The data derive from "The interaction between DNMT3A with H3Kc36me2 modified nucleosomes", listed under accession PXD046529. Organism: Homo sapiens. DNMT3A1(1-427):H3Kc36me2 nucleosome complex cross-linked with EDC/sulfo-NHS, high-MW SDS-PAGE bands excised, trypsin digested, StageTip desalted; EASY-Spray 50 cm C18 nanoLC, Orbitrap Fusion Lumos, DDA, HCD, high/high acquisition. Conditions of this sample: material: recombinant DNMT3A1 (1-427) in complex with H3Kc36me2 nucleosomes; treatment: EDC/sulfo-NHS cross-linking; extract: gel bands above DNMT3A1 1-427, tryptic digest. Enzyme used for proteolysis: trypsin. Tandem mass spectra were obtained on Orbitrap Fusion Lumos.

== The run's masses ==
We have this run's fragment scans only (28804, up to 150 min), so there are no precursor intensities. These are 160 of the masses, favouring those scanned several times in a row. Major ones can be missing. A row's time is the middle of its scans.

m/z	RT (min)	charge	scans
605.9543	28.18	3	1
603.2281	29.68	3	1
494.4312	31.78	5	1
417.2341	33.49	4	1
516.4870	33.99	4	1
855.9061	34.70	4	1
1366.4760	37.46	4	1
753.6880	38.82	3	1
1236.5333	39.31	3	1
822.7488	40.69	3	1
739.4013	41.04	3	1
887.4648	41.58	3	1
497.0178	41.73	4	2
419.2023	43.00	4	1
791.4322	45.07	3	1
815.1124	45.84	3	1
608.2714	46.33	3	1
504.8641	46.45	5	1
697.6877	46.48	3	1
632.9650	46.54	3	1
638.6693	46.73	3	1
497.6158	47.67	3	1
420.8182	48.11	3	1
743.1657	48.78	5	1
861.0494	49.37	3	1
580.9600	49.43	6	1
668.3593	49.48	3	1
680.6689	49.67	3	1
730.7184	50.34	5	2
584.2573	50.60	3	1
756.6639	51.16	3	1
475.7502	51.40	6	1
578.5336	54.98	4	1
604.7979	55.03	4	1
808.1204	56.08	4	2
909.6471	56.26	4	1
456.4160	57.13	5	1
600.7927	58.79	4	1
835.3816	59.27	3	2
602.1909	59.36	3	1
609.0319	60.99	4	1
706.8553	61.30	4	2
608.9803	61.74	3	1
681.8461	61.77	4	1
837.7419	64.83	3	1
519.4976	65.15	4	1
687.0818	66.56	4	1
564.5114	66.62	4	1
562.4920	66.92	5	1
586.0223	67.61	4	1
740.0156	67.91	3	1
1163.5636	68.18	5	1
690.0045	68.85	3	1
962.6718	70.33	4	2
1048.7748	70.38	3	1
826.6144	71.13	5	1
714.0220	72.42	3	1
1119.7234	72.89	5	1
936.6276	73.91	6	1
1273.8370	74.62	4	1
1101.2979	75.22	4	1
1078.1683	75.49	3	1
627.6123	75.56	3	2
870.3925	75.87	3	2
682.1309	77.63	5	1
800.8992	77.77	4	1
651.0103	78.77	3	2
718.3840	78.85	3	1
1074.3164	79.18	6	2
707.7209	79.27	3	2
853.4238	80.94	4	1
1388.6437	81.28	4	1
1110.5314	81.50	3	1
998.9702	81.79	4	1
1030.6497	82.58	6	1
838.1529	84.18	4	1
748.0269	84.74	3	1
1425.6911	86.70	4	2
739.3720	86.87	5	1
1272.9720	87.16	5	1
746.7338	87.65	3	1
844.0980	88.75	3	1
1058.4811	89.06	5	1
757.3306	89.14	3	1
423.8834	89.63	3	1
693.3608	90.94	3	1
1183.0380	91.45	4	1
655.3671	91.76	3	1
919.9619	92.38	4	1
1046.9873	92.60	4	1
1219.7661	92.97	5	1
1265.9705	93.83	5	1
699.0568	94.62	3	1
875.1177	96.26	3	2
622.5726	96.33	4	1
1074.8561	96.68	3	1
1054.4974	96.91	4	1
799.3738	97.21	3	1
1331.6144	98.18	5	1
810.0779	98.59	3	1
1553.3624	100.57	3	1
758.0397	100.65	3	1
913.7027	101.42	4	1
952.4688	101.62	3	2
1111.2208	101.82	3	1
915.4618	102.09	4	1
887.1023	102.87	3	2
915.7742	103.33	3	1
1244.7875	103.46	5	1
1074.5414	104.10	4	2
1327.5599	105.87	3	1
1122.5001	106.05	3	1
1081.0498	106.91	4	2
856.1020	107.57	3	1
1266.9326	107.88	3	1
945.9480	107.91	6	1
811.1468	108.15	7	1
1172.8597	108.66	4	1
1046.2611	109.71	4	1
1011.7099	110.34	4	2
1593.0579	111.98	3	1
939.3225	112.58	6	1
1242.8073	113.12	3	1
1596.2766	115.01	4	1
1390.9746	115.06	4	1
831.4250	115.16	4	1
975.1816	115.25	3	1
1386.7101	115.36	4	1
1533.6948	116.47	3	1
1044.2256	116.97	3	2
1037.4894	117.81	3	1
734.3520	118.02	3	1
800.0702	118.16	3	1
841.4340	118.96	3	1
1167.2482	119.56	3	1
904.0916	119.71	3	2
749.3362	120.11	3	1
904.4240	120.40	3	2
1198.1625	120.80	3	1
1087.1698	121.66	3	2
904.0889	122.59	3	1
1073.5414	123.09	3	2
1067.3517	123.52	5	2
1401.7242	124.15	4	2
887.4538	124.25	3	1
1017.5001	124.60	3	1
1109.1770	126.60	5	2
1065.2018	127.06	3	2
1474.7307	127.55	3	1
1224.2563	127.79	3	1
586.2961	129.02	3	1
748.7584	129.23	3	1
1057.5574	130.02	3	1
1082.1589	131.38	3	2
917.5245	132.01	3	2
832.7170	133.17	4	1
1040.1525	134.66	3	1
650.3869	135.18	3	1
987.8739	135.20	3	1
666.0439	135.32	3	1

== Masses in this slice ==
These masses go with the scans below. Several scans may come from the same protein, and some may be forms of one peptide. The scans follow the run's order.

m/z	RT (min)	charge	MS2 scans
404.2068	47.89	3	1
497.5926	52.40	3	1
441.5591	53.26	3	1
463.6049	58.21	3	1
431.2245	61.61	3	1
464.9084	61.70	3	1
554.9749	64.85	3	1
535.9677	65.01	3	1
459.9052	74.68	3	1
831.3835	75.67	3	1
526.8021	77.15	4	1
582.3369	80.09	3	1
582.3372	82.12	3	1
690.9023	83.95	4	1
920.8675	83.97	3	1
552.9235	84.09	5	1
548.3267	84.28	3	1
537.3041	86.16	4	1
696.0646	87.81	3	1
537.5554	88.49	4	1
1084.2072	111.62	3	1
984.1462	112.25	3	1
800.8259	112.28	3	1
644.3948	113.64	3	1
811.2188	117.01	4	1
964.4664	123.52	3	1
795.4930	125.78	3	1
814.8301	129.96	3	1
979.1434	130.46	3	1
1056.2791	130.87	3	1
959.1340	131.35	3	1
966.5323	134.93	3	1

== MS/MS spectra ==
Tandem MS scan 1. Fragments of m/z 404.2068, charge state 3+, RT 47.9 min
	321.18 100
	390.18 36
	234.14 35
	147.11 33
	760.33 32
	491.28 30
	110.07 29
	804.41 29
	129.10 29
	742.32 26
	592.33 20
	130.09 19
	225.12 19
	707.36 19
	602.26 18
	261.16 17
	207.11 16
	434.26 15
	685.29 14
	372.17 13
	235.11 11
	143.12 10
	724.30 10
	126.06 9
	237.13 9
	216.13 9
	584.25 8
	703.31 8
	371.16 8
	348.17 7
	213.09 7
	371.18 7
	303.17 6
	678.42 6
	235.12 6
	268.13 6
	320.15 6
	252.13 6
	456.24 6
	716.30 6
Assignments:
110.07	imm. H
129.10	y1-H2O
130.09	y1-NH3
147.11	y1
213.09	internal-PD
216.13	y2-H2O
234.14	y2
235.12	internal-HP
237.13	internal-VH
252.13	b2-H2O
303.17	y3-H2O
321.18	y3
371.16	internal-PDTG
390.18	b3-NH3
434.26	y4
491.28	y5
592.33	y6
602.26	b5-NH3
703.31	b6-NH3
707.36	y7
760.33	b7-NH3
804.41	y8
Peptide: [Acetyl]-QVHPDTGISSK (possible)
From: Histone H2B type 1-D (H2BC5, P58876) (or a close relative), if the peptide is right

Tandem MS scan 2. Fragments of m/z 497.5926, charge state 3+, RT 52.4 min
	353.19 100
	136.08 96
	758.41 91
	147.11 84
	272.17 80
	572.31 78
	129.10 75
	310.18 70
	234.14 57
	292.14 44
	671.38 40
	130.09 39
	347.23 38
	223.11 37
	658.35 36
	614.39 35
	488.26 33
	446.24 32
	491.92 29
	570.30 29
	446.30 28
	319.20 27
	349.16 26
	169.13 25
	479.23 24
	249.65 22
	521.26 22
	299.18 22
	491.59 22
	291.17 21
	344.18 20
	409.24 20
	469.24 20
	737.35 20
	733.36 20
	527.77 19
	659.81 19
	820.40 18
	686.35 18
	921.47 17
Assignments:
129.10	y1-H2O
130.09	y1-NH3
136.08	imm. Y
147.11	y1
310.18	y2
409.24	y3
491.59	p-H2O^3+
491.92	p-H2O^3+ isotope
570.30	b5
572.31	y4
671.38	y5
733.36	b6
758.41	y6
820.40	b7
921.47	y7
Peptide: SRKE[Dehydrated]SYSVYVYK (unlikely); alternatively S[Dehydrated]RKESYSVYVYK (unlikely); alternatively SRKES[Dehydrated]YSVYVYK (unlikely)
Localization is not certain.
From: Histone H2B type 1-D (H2BC5, P58876) (or a close relative)

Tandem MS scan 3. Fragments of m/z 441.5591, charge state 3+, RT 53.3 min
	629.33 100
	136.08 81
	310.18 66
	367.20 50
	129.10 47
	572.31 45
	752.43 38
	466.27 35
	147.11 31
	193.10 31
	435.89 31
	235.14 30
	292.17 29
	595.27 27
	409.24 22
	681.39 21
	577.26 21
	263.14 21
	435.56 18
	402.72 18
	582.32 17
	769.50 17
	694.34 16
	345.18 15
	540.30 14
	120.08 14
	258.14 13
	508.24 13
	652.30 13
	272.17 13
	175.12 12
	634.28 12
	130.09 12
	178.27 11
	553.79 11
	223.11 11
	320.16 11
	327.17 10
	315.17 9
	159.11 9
Assignments: no assignments
Peptide: no confident match

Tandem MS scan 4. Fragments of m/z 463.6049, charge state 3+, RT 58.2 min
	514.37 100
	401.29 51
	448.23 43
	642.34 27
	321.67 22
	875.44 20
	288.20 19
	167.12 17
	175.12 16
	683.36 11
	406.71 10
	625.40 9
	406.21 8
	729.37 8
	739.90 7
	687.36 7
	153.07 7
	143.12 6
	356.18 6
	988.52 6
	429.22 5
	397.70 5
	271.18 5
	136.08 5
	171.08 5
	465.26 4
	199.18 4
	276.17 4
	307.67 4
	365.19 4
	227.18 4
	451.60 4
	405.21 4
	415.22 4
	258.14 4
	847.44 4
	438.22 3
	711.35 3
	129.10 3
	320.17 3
Assignments:
136.08	imm. Y
175.12	y1
199.18	internal-LL-CO
227.18	internal-LL
271.18	y2-NH3
288.20	y2
320.17	b2
401.29	y3
429.22	b7-H2O^2+
438.22	b7^2+
448.23	b3
514.37	y4
625.40	y5
847.44	a7
875.44	b7
988.52	b8
Peptide: RYQKSTE[Dehydrated]LLIR (possible); alternatively RYQKS[Dehydrated]TELLIR (unlikely); alternatively RYQKST[Dehydrated]ELLIR (unlikely)
Localization is not certain.
From: Histone H3.3 (H3-3A, P84243) (or a close relative)

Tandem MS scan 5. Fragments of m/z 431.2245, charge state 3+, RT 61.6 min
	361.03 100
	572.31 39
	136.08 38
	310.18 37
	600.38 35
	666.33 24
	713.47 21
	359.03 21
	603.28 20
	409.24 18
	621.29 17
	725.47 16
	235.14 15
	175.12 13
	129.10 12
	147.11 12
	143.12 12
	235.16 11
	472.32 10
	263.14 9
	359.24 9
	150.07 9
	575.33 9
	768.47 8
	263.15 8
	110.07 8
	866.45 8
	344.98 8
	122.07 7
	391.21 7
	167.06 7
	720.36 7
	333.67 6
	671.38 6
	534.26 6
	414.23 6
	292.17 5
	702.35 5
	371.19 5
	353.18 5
Assignments:
129.10	y1-H2O
136.08	imm. Y
147.11	y1
292.17	y2-H2O
310.18	y2
353.18	b3-H2O
371.19	b3
409.24	y3
534.26	b4
572.31	y4
603.28	b5-H2O
621.29	b5
671.38	y5
702.35	b6-H2O
720.36	b6
Peptide: [Delta:H(2)C(2)]-KESYSVYVYK (likely)
From: Histone H2B type 1-D (H2BC5, P58876) (or a close relative), if the peptide is right

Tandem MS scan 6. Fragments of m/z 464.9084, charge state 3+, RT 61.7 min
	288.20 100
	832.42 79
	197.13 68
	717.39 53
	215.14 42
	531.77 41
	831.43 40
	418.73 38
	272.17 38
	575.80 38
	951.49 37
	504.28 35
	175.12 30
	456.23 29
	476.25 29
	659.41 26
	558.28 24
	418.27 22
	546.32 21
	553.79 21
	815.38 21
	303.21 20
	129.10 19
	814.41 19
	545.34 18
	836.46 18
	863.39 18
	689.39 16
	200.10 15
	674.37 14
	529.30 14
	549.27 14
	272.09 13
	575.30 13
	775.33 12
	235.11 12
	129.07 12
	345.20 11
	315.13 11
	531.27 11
Assignments:
175.12	y1
200.10	internal-AQ
215.14	a2
288.20	y2
315.13	internal-AQD
345.20	y5^2+
418.73	y6^2+
476.25	y7^2+
504.28	y4
531.27	y8-H2O^2+
531.77	y8-NH3^2+
549.27	internal-DFK[Carbamidomethyl]T
575.80	y9^2+
689.39	y5
836.46	y6
951.49	y7
Peptide: EIAQDFK[Carbamidomethyl]TDLR (likely)
From: Histone H3.3 (H3-3A, P84243) (or a close relative), if the peptide is right

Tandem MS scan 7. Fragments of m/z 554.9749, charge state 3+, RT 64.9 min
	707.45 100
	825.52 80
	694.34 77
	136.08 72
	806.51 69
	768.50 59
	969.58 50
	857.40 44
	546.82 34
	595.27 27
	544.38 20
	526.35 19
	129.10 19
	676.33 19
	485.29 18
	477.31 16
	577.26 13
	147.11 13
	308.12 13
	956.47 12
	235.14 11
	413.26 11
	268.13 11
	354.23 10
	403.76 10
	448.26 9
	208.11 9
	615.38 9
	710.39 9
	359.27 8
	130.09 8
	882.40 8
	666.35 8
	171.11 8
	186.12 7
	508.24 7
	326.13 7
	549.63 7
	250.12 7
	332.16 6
Assignments:
129.10	y1-H2O
130.09	y1-NH3
136.08	imm. Y
147.11	y1
354.23	y5^2+
359.27	y3
403.76	y6^2+
448.26	internal-VYK[Carbamidomethyl]
485.29	y7^2+
508.24	b4
544.38	y4
577.26	b5-H2O
595.27	b5
666.35	a6
676.33	b6-H2O
694.34	b6
707.45	y5
806.51	y6
857.40	b7
956.47	b8
969.58	y7
Peptide: KESYSVYVYK[Carbamidomethyl]VLK (probable)
From: Histone H2B type 1-D (H2BC5, P58876) (or a close relative)

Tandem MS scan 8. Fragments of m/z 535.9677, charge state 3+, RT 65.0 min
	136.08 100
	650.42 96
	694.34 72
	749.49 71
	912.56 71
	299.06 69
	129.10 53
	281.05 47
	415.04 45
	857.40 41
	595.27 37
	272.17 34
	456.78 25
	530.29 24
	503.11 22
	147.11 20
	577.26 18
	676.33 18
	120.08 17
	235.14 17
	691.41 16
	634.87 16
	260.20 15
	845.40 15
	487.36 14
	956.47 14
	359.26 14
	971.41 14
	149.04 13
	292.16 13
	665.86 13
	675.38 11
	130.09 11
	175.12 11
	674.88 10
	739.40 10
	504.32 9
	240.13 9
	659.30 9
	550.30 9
Relative to scan 7, this peptide measures about 57.02 Da lighter. The peaks in common include scan 7's b5, b6, b7, b8, y1 and y3. Shifted by that mass, divided by the ion's charge: that scan's y4 to 487.36, y5 to 650.42, y6 to 749.49, y7 to 912.56, y7^2+ to 456.78.
Assignments:
129.10	y1-H2O
130.09	y1-NH3
136.08	imm. Y
147.11	y1
240.13	b2-H2O
260.20	y2
292.16	internal-YK
359.26	y3
456.78	y7^2+
487.36	y4
504.32	internal-YKVL
530.29	p-NH3^3+
577.26	b5-H2O
595.27	b5
650.42	y5
674.88	y11^2+
675.38	y11^2+ isotope
676.33	b6-H2O
694.34	b6
739.40	y12^2+
749.49	y6
857.40	b7
912.56	y7
956.47	b8
Peptide: KESYSVYVYKVLK (confident)
From: Histone H2B type 1-D (H2BC5, P58876) (or a close relative)

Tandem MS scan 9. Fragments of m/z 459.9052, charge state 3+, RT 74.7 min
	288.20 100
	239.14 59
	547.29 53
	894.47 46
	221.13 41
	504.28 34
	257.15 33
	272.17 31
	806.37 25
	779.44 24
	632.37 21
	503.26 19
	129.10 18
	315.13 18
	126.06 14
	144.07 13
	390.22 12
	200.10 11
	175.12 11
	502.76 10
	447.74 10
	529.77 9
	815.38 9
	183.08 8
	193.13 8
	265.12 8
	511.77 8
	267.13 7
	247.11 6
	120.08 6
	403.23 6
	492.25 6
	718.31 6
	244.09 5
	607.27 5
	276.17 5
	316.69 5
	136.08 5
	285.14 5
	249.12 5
Assignments:
120.08	imm. F
144.07	a1
175.12	y1
200.10	internal-AQ
244.09	internal-QD
257.15	a2
267.13	b2-H2O
276.17	internal-FK
285.14	b2
288.20	y2
315.13	internal-AQD
316.69	y5^2+
390.22	y6^2+
403.23	y3
447.74	y7^2+
492.25	internal-DFKT
502.76	y8-H2O^2+
503.26	y8-NH3^2+
504.28	y4
511.77	y8^2+
547.29	y9^2+
632.37	y5
779.44	y6
894.47	y7
Peptide: [Acetyl]-EIAQDFKTDLR (likely)
From: Histone H3.3 (H3-3A, P84243) (or a close relative), if the peptide is right

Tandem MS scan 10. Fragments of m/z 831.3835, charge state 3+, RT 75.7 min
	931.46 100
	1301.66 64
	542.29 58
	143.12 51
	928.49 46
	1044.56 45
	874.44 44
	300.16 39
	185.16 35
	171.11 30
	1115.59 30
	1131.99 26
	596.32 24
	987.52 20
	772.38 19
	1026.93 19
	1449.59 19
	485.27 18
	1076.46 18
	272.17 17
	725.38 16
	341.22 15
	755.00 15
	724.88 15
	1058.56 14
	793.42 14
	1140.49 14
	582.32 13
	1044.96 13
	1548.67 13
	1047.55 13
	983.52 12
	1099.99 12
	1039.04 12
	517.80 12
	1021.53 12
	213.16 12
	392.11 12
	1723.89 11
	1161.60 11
Assignments:
185.16	a2
213.16	b2
341.22	b3
1026.93	y16^2+
1076.46	y17^2+
1131.99	y18-NH3^2+
1140.49	y18^2+
1449.59	y11
1548.67	y12
Peptide: VIQVDEM[Oxidation]IVEEEEEEENERK (probable)
From: Borealin (CDCA8, Q53HL2)

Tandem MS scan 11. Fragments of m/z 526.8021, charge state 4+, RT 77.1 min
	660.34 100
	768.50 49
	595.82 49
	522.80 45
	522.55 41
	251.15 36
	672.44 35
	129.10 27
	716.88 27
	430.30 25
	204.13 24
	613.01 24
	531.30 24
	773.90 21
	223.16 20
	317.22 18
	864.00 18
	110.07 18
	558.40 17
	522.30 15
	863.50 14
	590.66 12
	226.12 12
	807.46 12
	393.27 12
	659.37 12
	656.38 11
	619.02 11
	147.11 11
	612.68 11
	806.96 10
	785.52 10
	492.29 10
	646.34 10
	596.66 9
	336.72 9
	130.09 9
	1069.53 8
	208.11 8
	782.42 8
Assignments:
110.07	imm. H
129.10	y1-H2O
130.09	y1-NH3
147.11	y1
204.13	y2
223.16	a2
251.15	b2
317.22	y3
336.72	y6^2+
393.27	y7^2+
430.30	y4
492.29	b4
522.55	p-NH3^4+
522.80	p-NH3^4+ isotope
531.30	b9^2+
558.40	y5
595.82	b10^2+
596.66	b15^3+
656.38	y17^3+
660.34	b11^2+
672.44	y6
716.88	b12^2+
768.50	y7-NH3
773.90	b13^2+
785.52	y7
806.96	y14^2+
807.46	y14^2+ isotope
863.50	y15^2+
864.00	y15^2+ isotope
Peptide: HLQLAIRNDEELNKLLGK (confident)
From: Histone H2A type 1-D (H2AC7, P20671) (or a close relative)

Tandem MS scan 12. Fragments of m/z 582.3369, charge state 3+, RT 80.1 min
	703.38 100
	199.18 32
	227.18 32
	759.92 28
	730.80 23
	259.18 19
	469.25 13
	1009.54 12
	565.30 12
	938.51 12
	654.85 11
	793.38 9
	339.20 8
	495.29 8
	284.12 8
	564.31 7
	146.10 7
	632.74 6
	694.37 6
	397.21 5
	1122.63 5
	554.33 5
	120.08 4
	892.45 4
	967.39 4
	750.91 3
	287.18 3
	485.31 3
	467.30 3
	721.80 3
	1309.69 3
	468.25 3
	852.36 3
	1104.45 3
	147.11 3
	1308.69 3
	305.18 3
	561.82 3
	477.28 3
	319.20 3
Assignments:
147.11	y1
199.18	a2
227.18	b2
284.12	internal-PGE
287.18	y3-H2O
305.18	y3
397.21	internal-LPGE
468.25	internal-PGELA
469.25	y14^3+
561.82	y11^2+
654.85	y13^2+
694.37	y14-H2O^2+
703.38	y14^2+
750.91	y15-H2O^2+
759.92	y15^2+
793.38	y8-NH3
938.51	y9
1009.54	y10
1122.63	y11
1308.69	y13
1309.69	y13 isotope
Peptide: LLLPGELAKHAVSE[Dehydrated]GTK (possible); alternatively LLLPGELAKHAVS[Dehydrated]EGTK (unlikely); alternatively LLLPGELAKHAVSEGT[Dehydrated]K (unlikely)
Localization is not certain.
From: Histone H2B type 1-D (H2BC5, P58876) (or a close relative)

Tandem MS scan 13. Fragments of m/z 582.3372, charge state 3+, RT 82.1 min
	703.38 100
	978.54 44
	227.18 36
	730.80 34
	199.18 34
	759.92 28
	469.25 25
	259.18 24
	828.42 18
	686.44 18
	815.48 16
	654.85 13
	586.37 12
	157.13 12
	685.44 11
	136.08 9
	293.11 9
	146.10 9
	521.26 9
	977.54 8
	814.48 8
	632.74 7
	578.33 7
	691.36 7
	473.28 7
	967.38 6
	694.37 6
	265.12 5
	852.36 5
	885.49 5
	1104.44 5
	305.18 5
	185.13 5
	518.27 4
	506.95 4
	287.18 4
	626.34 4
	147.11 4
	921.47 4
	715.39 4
Assignments:
147.11	y1
157.13	internal-LA-CO
185.13	internal-LA
199.18	a2
227.18	b2
305.18	y3
469.25	y14^3+
506.95	y15^3+
521.26	y5
578.33	internal-PGE[Dehydrated]LAK
626.34	y12^2+
654.85	y13^2+
691.36	y7
694.37	y14-H2O^2+
703.38	y14^2+
759.92	y15^2+
828.42	y8
Peptide: LLLPGE[Dehydrated]LAKHAVSEGTK (probable)
From: Histone H2B type 1-D (H2BC5, P58876) (or a close relative)

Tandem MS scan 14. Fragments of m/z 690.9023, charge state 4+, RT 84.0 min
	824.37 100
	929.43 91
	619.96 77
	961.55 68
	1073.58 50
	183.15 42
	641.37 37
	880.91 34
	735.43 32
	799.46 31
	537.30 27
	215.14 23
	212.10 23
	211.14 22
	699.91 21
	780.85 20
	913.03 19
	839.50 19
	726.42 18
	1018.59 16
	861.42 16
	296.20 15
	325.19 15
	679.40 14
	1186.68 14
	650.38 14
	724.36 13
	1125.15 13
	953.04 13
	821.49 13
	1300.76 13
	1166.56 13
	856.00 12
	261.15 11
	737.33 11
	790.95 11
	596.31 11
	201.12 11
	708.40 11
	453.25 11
Assignments:
183.15	internal-LP-CO
201.12	b2
211.14	internal-LP
212.10	internal-PN
215.14	internal-TI
296.20	b3-H2O
325.19	internal-LPN
453.25	internal-PNIQ
537.30	y9^2+
641.37	y17^3+
650.38	y11^2+
699.91	y12^2+
708.40	b8-H2O
726.42	b8
735.43	y13^2+
790.95	y14-NH3^2+
799.46	y14^2+
821.49	b9-H2O
839.50	b9
856.00	y15^2+
913.03	y16^2+
953.04	y17-NH3^2+
961.55	y17^2+
1073.58	y9
1186.68	y10
Peptide: VTIAQGGVLPNIQAVLLPKKTE[Dehydrated]SHHK (unlikely); alternatively VTIAQGGVLPNIQAVLLPKKTES[Dehydrated]HHK (unlikely); alternatively VTIAQGGVLPNIQAVLLPKKT[Dehydrated]ESHHK (unlikely)
Localization is not certain.
From: Histone H2A type 1-D (H2AC7, P20671) (or a close relative), if the peptide is right

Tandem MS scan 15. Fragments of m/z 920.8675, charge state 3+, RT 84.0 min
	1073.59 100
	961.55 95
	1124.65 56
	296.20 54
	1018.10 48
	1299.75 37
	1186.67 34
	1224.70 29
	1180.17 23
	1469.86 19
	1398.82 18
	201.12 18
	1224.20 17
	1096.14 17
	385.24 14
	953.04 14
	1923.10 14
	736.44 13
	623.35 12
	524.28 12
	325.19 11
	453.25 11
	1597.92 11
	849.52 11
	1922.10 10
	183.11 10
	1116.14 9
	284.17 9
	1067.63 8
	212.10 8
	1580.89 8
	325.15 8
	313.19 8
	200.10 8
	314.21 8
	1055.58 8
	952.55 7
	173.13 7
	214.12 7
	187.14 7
Assignments:
173.13	a2
183.11	b2-H2O
200.10	internal-AQ
201.12	b2
212.10	internal-PN
214.12	internal-GGV
284.17	y2
296.20	b3-H2O
313.19	internal-IAQ
314.21	b3
325.19	internal-LPN
385.24	b4
453.25	internal-PNIQ
524.28	internal-PNIQA
623.35	internal-PNIQAV
952.55	y17-H2O^2+
953.04	y17-NH3^2+
961.55	y17^2+
1018.10	y18^2+
1055.58	y9-H2O
1067.63	y19^2+
1073.59	y9
1096.14	y20^2+
1116.14	y21-NH3^2+
1124.65	y21^2+
1180.17	y22-NH3^2+
1186.67	y10
1224.20	y23^2+
1224.70	y23^2+ isotope
1299.75	y11
1398.82	y12
1469.86	y13
1580.89	y14-NH3
1597.92	y14
1922.10	y17
1923.10	y17 isotope
Peptide: VTIAQGGVLPNIQAVLLPKKTE[Dehydrated]SHHK (unlikely); alternatively VTIAQGGVLPNIQAVLLPKKTES[Dehydrated]HHK (unlikely); alternatively VTIAQGGVLPNIQAVLLPKKT[Dehydrated]ESHHK (unlikely)
Localization is not certain.
From: Histone H2A type 1-D (H2AC7, P20671) (or a close relative)

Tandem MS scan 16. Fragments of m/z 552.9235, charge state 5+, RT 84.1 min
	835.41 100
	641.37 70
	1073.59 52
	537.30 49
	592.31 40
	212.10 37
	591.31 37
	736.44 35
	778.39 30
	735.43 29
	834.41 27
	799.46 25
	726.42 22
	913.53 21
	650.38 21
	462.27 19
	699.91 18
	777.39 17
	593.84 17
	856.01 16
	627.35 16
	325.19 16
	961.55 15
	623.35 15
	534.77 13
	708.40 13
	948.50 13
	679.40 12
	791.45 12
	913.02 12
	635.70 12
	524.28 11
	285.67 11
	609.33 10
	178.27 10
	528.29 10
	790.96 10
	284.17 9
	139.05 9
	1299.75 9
Assignments:
212.10	internal-PN
284.17	y2
325.19	internal-LPN
524.28	internal-PNIQA
528.29	y9-H2O^2+
537.30	y9^2+
593.84	y10^2+
609.33	b7-H2O
623.35	internal-PNIQAV
627.35	b7
641.37	y17^3+
650.38	y11^2+
699.91	y12^2+
708.40	b8-H2O
726.42	b8
735.43	y13^2+
790.96	y14-NH3^2+
799.46	y14^2+
856.01	y15^2+
913.02	y16^2+
961.55	y17^2+
1073.59	y9
1299.75	y11
Peptide: VTIAQGGVLPNIQAVLLPKKTE[Dehydrated]SHHK (unlikely); alternatively VTIAQGGVLPNIQAVLLPKKTES[Dehydrated]HHK (unlikely); alternatively VTIAQGGVLPNIQAVLLPKKT[Dehydrated]ESHHK (unlikely)
Localization is not certain.
From: Histone H2A type 1-D (H2AC7, P20671) (or a close relative), if the peptide is right

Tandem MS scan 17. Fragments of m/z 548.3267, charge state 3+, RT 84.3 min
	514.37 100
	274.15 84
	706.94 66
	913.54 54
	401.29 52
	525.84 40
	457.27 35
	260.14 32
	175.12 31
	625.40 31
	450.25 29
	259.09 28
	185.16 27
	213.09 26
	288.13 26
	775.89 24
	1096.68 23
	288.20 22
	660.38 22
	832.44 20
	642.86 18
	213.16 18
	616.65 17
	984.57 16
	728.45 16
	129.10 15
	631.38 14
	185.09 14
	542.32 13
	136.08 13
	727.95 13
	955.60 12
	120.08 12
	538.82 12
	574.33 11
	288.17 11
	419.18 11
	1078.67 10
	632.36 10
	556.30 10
Assignments:
120.08	imm. F
175.12	y1
213.09	b2-H2O
274.15	y4^2+
450.25	y3
542.32	p-H2O^3+
660.38	y5
706.94	y11^2+
1078.67	b9-H2O
1096.68	b9
Peptide: [Acetyl]-STELLIRKLPFQR (possible)
From: Histone H3.3 (H3-3A, P84243) (or a close relative), if the peptide is right

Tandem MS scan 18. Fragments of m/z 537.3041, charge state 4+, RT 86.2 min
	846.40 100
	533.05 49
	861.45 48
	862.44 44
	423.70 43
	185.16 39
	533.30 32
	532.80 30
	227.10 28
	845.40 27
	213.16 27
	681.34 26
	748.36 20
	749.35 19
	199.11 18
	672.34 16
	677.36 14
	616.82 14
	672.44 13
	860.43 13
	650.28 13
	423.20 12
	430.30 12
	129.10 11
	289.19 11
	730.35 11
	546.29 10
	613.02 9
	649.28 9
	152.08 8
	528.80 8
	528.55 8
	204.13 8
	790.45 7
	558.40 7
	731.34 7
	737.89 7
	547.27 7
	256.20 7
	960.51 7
Assignments:
129.10	y1-H2O
152.08	a1
204.13	y2
430.30	y4
532.80	p-H2O^4+
533.05	p-NH3^4+
533.30	p-NH3^4+ isotope
558.40	y5
616.82	b10^2+
672.34	b11-H2O^2+
672.44	y6
681.34	b11^2+
737.89	b12^2+
Peptide: [Acetyl]-HLQLAIRNDEELNKLLGK (unlikely)
From: Histone H2A type 1-D (H2AC7, P20671) (or a close relative), if the peptide is right

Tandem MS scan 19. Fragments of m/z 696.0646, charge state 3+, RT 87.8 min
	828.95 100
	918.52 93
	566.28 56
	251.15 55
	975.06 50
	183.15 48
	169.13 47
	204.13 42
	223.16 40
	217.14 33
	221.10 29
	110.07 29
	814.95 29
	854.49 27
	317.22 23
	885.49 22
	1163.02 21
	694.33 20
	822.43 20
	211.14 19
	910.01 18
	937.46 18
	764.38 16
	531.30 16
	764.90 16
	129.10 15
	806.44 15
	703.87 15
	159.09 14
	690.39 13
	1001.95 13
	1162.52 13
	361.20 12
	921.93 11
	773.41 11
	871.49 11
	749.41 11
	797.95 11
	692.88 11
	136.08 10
Assignments:
110.07	imm. H
129.10	y1-H2O
204.13	y2
223.16	a2
251.15	b2
317.22	y3
361.20	b3-H2O
531.30	b9^2+
690.39	p-NH3^3+
764.90	b13^2+
797.95	y14^2+
828.95	b14^2+
854.49	y15^2+
885.49	b15^2+
910.01	y16-NH3^2+
918.52	y16^2+
975.06	y17^2+
Peptide: HLQLAIRNDE[Dehydrated]ELNKLLGK (possible); alternatively HLQLAIRNDEE[Dehydrated]LNKLLGK (possible)
Localization is not certain.
From: Histone H2A type 1-D (H2AC7, P20671) (or a close relative)

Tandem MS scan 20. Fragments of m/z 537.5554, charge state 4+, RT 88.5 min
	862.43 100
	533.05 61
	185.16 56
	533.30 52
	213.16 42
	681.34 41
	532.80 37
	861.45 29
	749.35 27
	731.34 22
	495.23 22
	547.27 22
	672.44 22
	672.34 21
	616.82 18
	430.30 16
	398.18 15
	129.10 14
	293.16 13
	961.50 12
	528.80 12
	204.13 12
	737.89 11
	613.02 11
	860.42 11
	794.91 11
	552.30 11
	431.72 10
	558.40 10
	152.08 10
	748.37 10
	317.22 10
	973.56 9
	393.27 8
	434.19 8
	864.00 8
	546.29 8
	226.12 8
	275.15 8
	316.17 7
Assignments: no assignments
Peptide: none found

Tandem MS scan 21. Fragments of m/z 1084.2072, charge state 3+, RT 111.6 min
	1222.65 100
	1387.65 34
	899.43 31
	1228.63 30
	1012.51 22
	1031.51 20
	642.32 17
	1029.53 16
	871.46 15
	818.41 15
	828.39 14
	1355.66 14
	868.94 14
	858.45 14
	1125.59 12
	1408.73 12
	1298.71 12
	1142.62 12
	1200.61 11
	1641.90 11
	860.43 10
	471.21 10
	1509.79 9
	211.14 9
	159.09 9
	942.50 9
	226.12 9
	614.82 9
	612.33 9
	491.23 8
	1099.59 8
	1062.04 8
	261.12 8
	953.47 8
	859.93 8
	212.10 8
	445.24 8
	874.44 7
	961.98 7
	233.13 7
Assignments: no assignments
Peptide: unidentified

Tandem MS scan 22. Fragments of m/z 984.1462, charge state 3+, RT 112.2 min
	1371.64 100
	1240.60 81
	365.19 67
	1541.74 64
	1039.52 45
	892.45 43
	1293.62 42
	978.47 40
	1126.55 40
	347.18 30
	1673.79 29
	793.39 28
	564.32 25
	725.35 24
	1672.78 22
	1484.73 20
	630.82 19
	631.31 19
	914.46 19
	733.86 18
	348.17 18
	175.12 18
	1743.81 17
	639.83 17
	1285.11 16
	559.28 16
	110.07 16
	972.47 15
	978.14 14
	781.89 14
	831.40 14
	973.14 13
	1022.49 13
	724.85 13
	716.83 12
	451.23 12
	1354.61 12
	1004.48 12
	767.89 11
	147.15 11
Assignments:
110.07	imm. H
175.12	y1
347.18	b3-H2O
348.17	b3-NH3
365.19	b3
451.23	y3
564.32	y4
630.82	b12-H2O^2+
631.31	b12-NH3^2+
639.83	b12^2+
724.85	b14-H2O^2+
725.35	b14-NH3^2+
733.86	b14^2+
781.89	b15-NH3^2+
793.39	y6
831.40	b8-NH3
892.45	y7
978.14	p-H2O^3+
978.47	p-NH3^3+
1004.48	b10-H2O
1022.49	b10
1039.52	y8
1126.55	y9
1240.60	y10
1285.11	y23-NH3^2+
1293.62	y23^2+
1354.61	y11-NH3
1371.64	y11
1484.73	y12
1541.74	y13
1672.78	y14
1673.79	y14 isotope
1743.81	y15
Peptide: QVHPDTGISSK[Carbamidomethyl]AMGIMNSFVNDIFER (likely)
From: Histone H2B type 1-D (H2BC5, P58876) (or a close relative), if the peptide is right

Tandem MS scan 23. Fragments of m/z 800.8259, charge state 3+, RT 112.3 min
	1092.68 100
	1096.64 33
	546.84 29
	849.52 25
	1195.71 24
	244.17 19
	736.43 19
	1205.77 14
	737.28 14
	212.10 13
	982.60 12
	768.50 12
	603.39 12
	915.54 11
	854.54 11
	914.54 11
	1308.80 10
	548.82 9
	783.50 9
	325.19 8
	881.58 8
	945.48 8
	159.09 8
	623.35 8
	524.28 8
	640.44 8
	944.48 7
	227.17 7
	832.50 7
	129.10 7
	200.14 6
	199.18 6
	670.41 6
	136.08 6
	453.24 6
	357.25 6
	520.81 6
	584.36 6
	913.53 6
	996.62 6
Assignments:
129.10	y1-H2O
199.18	a2
212.10	internal-PN
227.17	b2
244.17	y2
325.19	internal-LPN
357.25	y3
453.24	internal-PNIQ
524.28	internal-PNIQA
546.84	y10^2+
548.82	b11^2+
603.39	y11^2+
623.35	internal-PNIQAV
640.44	y6
670.41	b6
768.50	y7
783.50	b7
854.54	b8
881.58	y8
982.60	b9
1092.68	y10
1096.64	b11
1195.71	b12
1205.77	y11
1308.80	b13
Peptide: LLGK[Carboxymethyl]VTIAQGGVLPNIQAVLLPK (likely)
From: Histone H2A type 1-D (H2AC7, P20671) (or a close relative), if the peptide is right

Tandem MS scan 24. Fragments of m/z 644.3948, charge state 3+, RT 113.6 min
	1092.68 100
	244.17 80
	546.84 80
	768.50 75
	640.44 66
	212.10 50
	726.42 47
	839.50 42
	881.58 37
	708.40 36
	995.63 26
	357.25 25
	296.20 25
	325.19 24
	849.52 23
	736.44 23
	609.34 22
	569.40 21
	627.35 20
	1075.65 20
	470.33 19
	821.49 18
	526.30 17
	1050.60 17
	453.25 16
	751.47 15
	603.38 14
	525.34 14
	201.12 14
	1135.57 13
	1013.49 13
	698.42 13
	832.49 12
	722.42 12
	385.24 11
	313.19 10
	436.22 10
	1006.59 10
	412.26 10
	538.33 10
Assignments:
201.12	b2
212.10	internal-PN
244.17	y2
296.20	b3-H2O
313.19	internal-IAQ
325.19	internal-LPN
357.25	y3
385.24	b4
412.26	internal-IQAV
453.25	internal-PNIQ
470.33	y4
538.33	y10-NH3^2+
546.84	y10^2+
569.40	y5
603.38	y11^2+
609.34	b7-H2O
627.35	b7
640.44	y6
698.42	a8
708.40	b8-H2O
726.42	b8
751.47	y7-NH3
768.50	y7
821.49	b9-H2O
839.50	b9
881.58	y8
995.63	y9
1050.60	b11
1075.65	y10-NH3
1092.68	y10
Peptide: VTIAQGGVLPNIQAVLLPK (confident)
From: Histone H2A type 1-D (H2AC7, P20671) (or a close relative)

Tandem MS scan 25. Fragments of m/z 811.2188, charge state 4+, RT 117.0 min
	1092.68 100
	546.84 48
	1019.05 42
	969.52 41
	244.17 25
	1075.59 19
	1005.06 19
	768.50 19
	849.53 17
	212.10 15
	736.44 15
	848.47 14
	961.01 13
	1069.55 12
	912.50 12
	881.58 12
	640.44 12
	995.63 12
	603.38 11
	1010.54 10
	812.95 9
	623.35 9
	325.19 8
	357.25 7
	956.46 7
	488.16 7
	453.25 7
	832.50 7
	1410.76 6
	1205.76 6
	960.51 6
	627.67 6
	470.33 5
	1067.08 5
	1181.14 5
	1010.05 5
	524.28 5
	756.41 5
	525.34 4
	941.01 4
Relative to scan 24, this peptide measures about 1310.68 Da heavier. Shared peaks include scan 24's y4, y6, y7, y8, y9, y10, y10^2+ and y11^2+.
Assignments:
212.10	internal-PN
244.17	y2
325.19	internal-LPN
357.25	y3
453.25	internal-PNIQ
470.33	y4
488.16	b4
524.28	internal-PNIQA
546.84	y10^2+
603.38	y11^2+
623.35	internal-PNIQAV
627.67	b17^3+
640.44	y6
756.41	b13^2+
768.50	y7
812.95	b14^2+
848.47	b15^2+
881.58	y8
912.50	b16^2+
941.01	b17^2+
956.46	b8
960.51	b18-H2O^2+
961.01	b18-NH3^2+
969.52	b18^2+
995.63	y9
1010.05	b19-H2O^2+
1010.54	b19-NH3^2+
1019.05	b19^2+
1067.08	b20-NH3^2+
1069.55	b9
1075.59	b20^2+
1092.68	y10
1181.14	b22^2+
1205.76	y11
1410.76	b12
Peptide: NDEELNKLLGK[Carbamidomethyl]VTIAQGGVLPNIQAVLLPK (likely)
From: Histone H2A type 1-D (H2AC7, P20671) (or a close relative), if the peptide is right

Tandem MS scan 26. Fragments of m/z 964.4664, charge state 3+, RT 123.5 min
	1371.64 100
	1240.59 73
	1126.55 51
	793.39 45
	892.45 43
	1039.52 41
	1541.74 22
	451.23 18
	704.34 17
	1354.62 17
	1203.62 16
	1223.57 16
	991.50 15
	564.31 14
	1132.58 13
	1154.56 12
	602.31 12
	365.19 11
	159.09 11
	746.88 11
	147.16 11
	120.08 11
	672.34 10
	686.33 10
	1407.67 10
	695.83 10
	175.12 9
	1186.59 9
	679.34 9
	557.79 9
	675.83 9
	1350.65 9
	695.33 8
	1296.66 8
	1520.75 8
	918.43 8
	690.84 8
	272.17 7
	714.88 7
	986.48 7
Assignments: no assignments
Peptide: no confident match

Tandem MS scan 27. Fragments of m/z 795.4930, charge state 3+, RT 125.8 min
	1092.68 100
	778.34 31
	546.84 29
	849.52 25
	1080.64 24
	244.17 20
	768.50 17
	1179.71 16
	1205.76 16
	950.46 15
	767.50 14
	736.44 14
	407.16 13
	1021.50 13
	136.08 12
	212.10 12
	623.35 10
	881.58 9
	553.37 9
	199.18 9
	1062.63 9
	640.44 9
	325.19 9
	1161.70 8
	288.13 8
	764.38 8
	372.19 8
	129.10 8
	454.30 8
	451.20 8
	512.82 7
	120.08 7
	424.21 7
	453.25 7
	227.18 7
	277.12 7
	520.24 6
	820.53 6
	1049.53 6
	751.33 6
Relative to scan 24, this peptide measures about 453.29 Da heavier. The peaks in common include scan 24's y2, y6, y7, y8, y10 and y10^2+. Shifted by that mass: that scan's b7 to 1080.64 (b11 here), b8 to 1179.71 (b12 here).
Assignments:
129.10	y1-H2O
199.18	a2
212.10	internal-PN
227.18	b2
244.17	y2
325.19	internal-LPN
453.25	internal-PNIQ
454.30	b4
546.84	y10^2+
553.37	b5
623.35	internal-PNIQAV
640.44	y6
767.50	b7
768.50	y7
820.53	b8-H2O
881.58	y8
1062.63	b11-H2O
1080.64	b11
1092.68	y10
1161.70	b12-H2O
1179.71	b12
1205.76	y11
Peptide: LLGK[Acetyl]VTIAQGGVLPNIQAVLLPK (likely); alternatively [Acetyl]-LLGKVTIAQGGVLPNIQAVLLPK (unlikely)
Localization is not certain.
From: Histone H2A type 1-D (H2AC7, P20671) (or a close relative)

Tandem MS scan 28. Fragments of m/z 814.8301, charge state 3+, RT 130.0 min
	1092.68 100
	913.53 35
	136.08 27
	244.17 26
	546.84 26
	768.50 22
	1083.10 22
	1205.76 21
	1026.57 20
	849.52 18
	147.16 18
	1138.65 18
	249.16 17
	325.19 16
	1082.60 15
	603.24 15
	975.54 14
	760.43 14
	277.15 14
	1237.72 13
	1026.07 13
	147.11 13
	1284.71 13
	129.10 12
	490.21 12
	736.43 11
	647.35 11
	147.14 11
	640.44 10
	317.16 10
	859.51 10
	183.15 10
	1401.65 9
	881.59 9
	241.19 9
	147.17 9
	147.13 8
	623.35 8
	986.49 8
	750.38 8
Assignments:
129.10	y1-H2O
147.11	y1
244.17	y2
325.19	internal-LPN
546.84	y10^2+
623.35	internal-PNIQAV
640.44	y6
768.50	y7
881.59	y8
1092.68	y10
1138.65	b11
1205.76	y11
1237.72	b12
Peptide: LLGK[Succinyl]VTIAQGGVLPNIQAVLLPK (unlikely)
From: Histone H2A type 1-D (H2AC7, P20671) (or a close relative), if the peptide is right

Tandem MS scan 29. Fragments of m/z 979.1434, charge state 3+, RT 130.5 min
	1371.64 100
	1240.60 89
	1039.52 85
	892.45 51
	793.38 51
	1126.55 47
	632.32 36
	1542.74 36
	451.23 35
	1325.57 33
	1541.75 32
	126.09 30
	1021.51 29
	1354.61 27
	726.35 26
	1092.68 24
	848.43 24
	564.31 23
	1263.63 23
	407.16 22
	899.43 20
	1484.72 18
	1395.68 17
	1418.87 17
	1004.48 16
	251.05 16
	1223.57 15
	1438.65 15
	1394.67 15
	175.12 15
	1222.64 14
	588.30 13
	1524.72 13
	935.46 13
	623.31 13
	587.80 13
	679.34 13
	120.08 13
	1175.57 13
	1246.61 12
Assignments:
120.08	imm. F
126.09	imm. K(ac)-NH3
175.12	y1
451.23	y3
564.31	y4
587.80	b11-H2O^2+
588.30	b11-H2O^2+ isotope
623.31	b12-H2O^2+
632.32	b12^2+
679.34	y5
726.35	b14^2+
793.38	y6
848.43	b8
892.45	y7
935.46	b9
1004.48	b10-H2O
1021.51	y8-H2O
1039.52	y8
1126.55	y9
1175.57	b11-NH3
1223.57	y10-NH3
1240.60	y10
1246.61	b12-NH3
1263.63	b12
1354.61	y11-NH3
1371.64	y11
1394.67	b13
1395.68	b13 isotope
1484.72	y12
1524.72	y13-NH3
1541.75	y13
1542.74	y13 isotope
Peptide: QVHPDTGISSK[Acetyl]AMGIMNSFVNDIFER (probable)
From: Histone H2B type 1-D (H2BC5, P58876) (or a close relative)

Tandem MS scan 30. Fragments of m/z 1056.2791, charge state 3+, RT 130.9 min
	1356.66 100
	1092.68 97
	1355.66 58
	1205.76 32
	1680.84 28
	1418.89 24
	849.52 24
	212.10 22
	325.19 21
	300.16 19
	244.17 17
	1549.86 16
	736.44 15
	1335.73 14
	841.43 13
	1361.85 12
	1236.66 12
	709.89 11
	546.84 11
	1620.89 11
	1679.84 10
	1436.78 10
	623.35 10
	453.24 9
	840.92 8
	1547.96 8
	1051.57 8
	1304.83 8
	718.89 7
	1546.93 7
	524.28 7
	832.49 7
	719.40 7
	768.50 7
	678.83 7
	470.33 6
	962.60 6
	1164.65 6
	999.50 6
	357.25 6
Assignments:
212.10	internal-PN
244.17	y2
325.19	internal-LPN
357.25	y3
453.24	internal-PNIQ
470.33	y4
524.28	internal-PNIQA
546.84	y10^2+
623.35	internal-PNIQAV
709.89	b13-H2O^2+
718.89	b13^2+
768.50	y7
1092.68	y10
1205.76	y11
1236.66	b11
1304.83	y12
1335.73	b12
1361.85	y13
1436.78	b13
1546.93	y15
1549.86	b14
1620.89	b15
Peptide: NDE[Dehydrated]ELNKLLGKVTIAQGGVLPNIQAVLLPK (unlikely); alternatively NDEE[Dehydrated]LNKLLGKVTIAQGGVLPNIQAVLLPK (unlikely); alternatively ND[Dehydrated]EELNKLLGKVTIAQGGVLPNIQAVLLPK (unlikely)
Localization is not certain.
From: Histone H2A type 1-D (H2AC7, P20671) (or a close relative), if the peptide is right

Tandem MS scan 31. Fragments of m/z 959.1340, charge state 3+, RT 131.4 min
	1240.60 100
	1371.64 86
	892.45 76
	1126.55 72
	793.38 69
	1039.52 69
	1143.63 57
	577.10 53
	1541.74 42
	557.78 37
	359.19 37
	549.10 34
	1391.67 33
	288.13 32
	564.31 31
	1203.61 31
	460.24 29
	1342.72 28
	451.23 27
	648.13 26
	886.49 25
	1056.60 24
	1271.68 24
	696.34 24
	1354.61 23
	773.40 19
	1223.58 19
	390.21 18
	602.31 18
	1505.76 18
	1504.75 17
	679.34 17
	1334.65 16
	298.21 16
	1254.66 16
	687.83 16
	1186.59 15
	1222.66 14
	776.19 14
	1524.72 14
Assignments: no assignments
Peptide: unidentified

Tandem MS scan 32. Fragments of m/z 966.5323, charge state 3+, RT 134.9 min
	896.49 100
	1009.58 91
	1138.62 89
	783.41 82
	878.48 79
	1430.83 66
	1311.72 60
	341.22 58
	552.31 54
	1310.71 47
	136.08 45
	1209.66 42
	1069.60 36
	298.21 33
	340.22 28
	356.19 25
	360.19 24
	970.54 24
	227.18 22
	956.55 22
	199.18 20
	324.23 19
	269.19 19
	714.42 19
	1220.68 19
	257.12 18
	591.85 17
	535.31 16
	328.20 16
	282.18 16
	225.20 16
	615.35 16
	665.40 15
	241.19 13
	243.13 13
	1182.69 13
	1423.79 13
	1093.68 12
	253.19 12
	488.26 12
Assignments:
136.08	imm. Y
199.18	internal-IL-CO
227.18	internal-IL
243.13	internal-LE
257.12	internal-NAA
328.20	a5
356.19	b5
360.19	internal-PVY
488.26	y5
552.31	b7
615.35	internal-PVYLAA
783.41	y8
878.48	y9-H2O
896.49	y9
970.54	b11
1009.58	y10
1069.60	b12
1138.62	y11
1182.69	b13
1209.66	y12
1310.71	y13
1311.72	b14
1423.79	y14
Peptide: VGAGAPVYLAAVLEYLTAEILE[Dehydrated]LAGNAAR (probable)
From: Histone H2A type 1-D (H2AC7, P20671) (or a close relative)

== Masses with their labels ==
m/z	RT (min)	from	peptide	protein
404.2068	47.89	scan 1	[Acetyl]-QVHPDTGISSK (only a guess)	H2BC5 (or a close relative), if the peptide is right
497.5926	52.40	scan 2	SRKE[Dehydrated]SYSVYVYK (site uncertain)	H2BC5 (or a close relative)
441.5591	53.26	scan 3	not assigned	-
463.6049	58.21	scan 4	RYQKSTE[Dehydrated]LLIR (site uncertain)	H3-3A (or a close relative)
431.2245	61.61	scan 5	[Delta:H(2)C(2)]-KESYSVYVYK (uncertain)	H2BC5 (or a close relative), if the peptide is right
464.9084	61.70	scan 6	EIAQDFK[Carbamidomethyl]TDLR (uncertain)	H3-3A (or a close relative), if the peptide is right
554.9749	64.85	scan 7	KESYSVYVYK[Carbamidomethyl]VLK	H2BC5 (or a close relative)
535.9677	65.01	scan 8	KESYSVYVYKVLK	H2BC5 (or a close relative)
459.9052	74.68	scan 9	[Acetyl]-EIAQDFKTDLR (uncertain)	H3-3A (or a close relative), if the peptide is right
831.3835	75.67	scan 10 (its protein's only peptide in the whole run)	VIQVDEM[Oxidation]IVEEEEEEENERK	CDCA8 (rests on one peptide)
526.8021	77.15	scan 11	HLQLAIRNDEELNKLLGK	H2AC7 (or a close relative)
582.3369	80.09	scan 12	LLLPGELAKHAVSE[Dehydrated]GTK (site uncertain)	H2BC5 (or a close relative)
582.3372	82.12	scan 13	LLLPGE[Dehydrated]LAKHAVSEGTK	H2BC5 (or a close relative)
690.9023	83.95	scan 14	VTIAQGGVLPNIQAVLLPKKTE[Dehydrated]SHHK (only a guess)	H2AC7 (or a close relative), if the peptide is right
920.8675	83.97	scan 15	VTIAQGGVLPNIQAVLLPKKTE[Dehydrated]SHHK (site uncertain)	H2AC7 (or a close relative)
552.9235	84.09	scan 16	VTIAQGGVLPNIQAVLLPKKTE[Dehydrated]SHHK (only a guess)	H2AC7 (or a close relative), if the peptide is right
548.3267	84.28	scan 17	[Acetyl]-STELLIRKLPFQR (only a guess)	H3-3A (or a close relative), if the peptide is right
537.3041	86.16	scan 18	[Acetyl]-HLQLAIRNDEELNKLLGK (only a guess)	H2AC7 (or a close relative), if the peptide is right
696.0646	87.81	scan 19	HLQLAIRNDE[Dehydrated]ELNKLLGK (site uncertain)	H2AC7 (or a close relative)
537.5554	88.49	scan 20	not assigned	-
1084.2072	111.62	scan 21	not assigned	-
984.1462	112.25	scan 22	QVHPDTGISSK[Carbamidomethyl]AMGIMNSFVNDIFER (uncertain)	H2BC5 (or a close relative), if the peptide is right
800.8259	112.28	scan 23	LLGK[Carboxymethyl]VTIAQGGVLPNIQAVLLPK (uncertain)	H2AC7 (or a close relative), if the peptide is right
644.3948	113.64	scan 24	VTIAQGGVLPNIQAVLLPK	H2AC7 (or a close relative)
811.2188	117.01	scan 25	NDEELNKLLGK[Carbamidomethyl]VTIAQGGVLPNIQAVLLPK (uncertain)	H2AC7 (or a close relative), if the peptide is right
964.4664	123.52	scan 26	not assigned	-
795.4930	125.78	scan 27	LLGK[Acetyl]VTIAQGGVLPNIQAVLLPK (site uncertain)	H2AC7 (or a close relative)
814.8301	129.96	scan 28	LLGK[Succinyl]VTIAQGGVLPNIQAVLLPK (only a guess)	H2AC7 (or a close relative), if the peptide is right
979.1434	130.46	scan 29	QVHPDTGISSK[Acetyl]AMGIMNSFVNDIFER	H2BC5 (or a close relative)
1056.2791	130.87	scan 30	NDE[Dehydrated]ELNKLLGKVTIAQGGVLPNIQAVLLPK (only a guess)	H2AC7 (or a close relative), if the peptide is right
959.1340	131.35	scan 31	not assigned	-
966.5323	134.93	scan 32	VGAGAPVYLAAVLEYLTAEILE[Dehydrated]LAGNAAR	H2AC7 (or a close relative)

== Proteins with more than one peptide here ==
- Scans 2, 7, 8, 12, 13 and 29: 4 peptides of Histone H2B type 1-D (H2BC5, P58876). These scans cover residues 33-73 and 101-117 of its 126 residues. Each could also come from a close relative. Scans 1, 5 and 22 may belong here too.
- Scans 11, 15, 19, 24, 27 and 32: 5 peptides of Histone H2A type 1-D (H2AC7, P20671). These scans cover residues 44-72 and 83-126 of its 130 residues. Each could also come from a close relative. Scans 14, 16, 18, 23, 25, 28 and 30 may belong here too.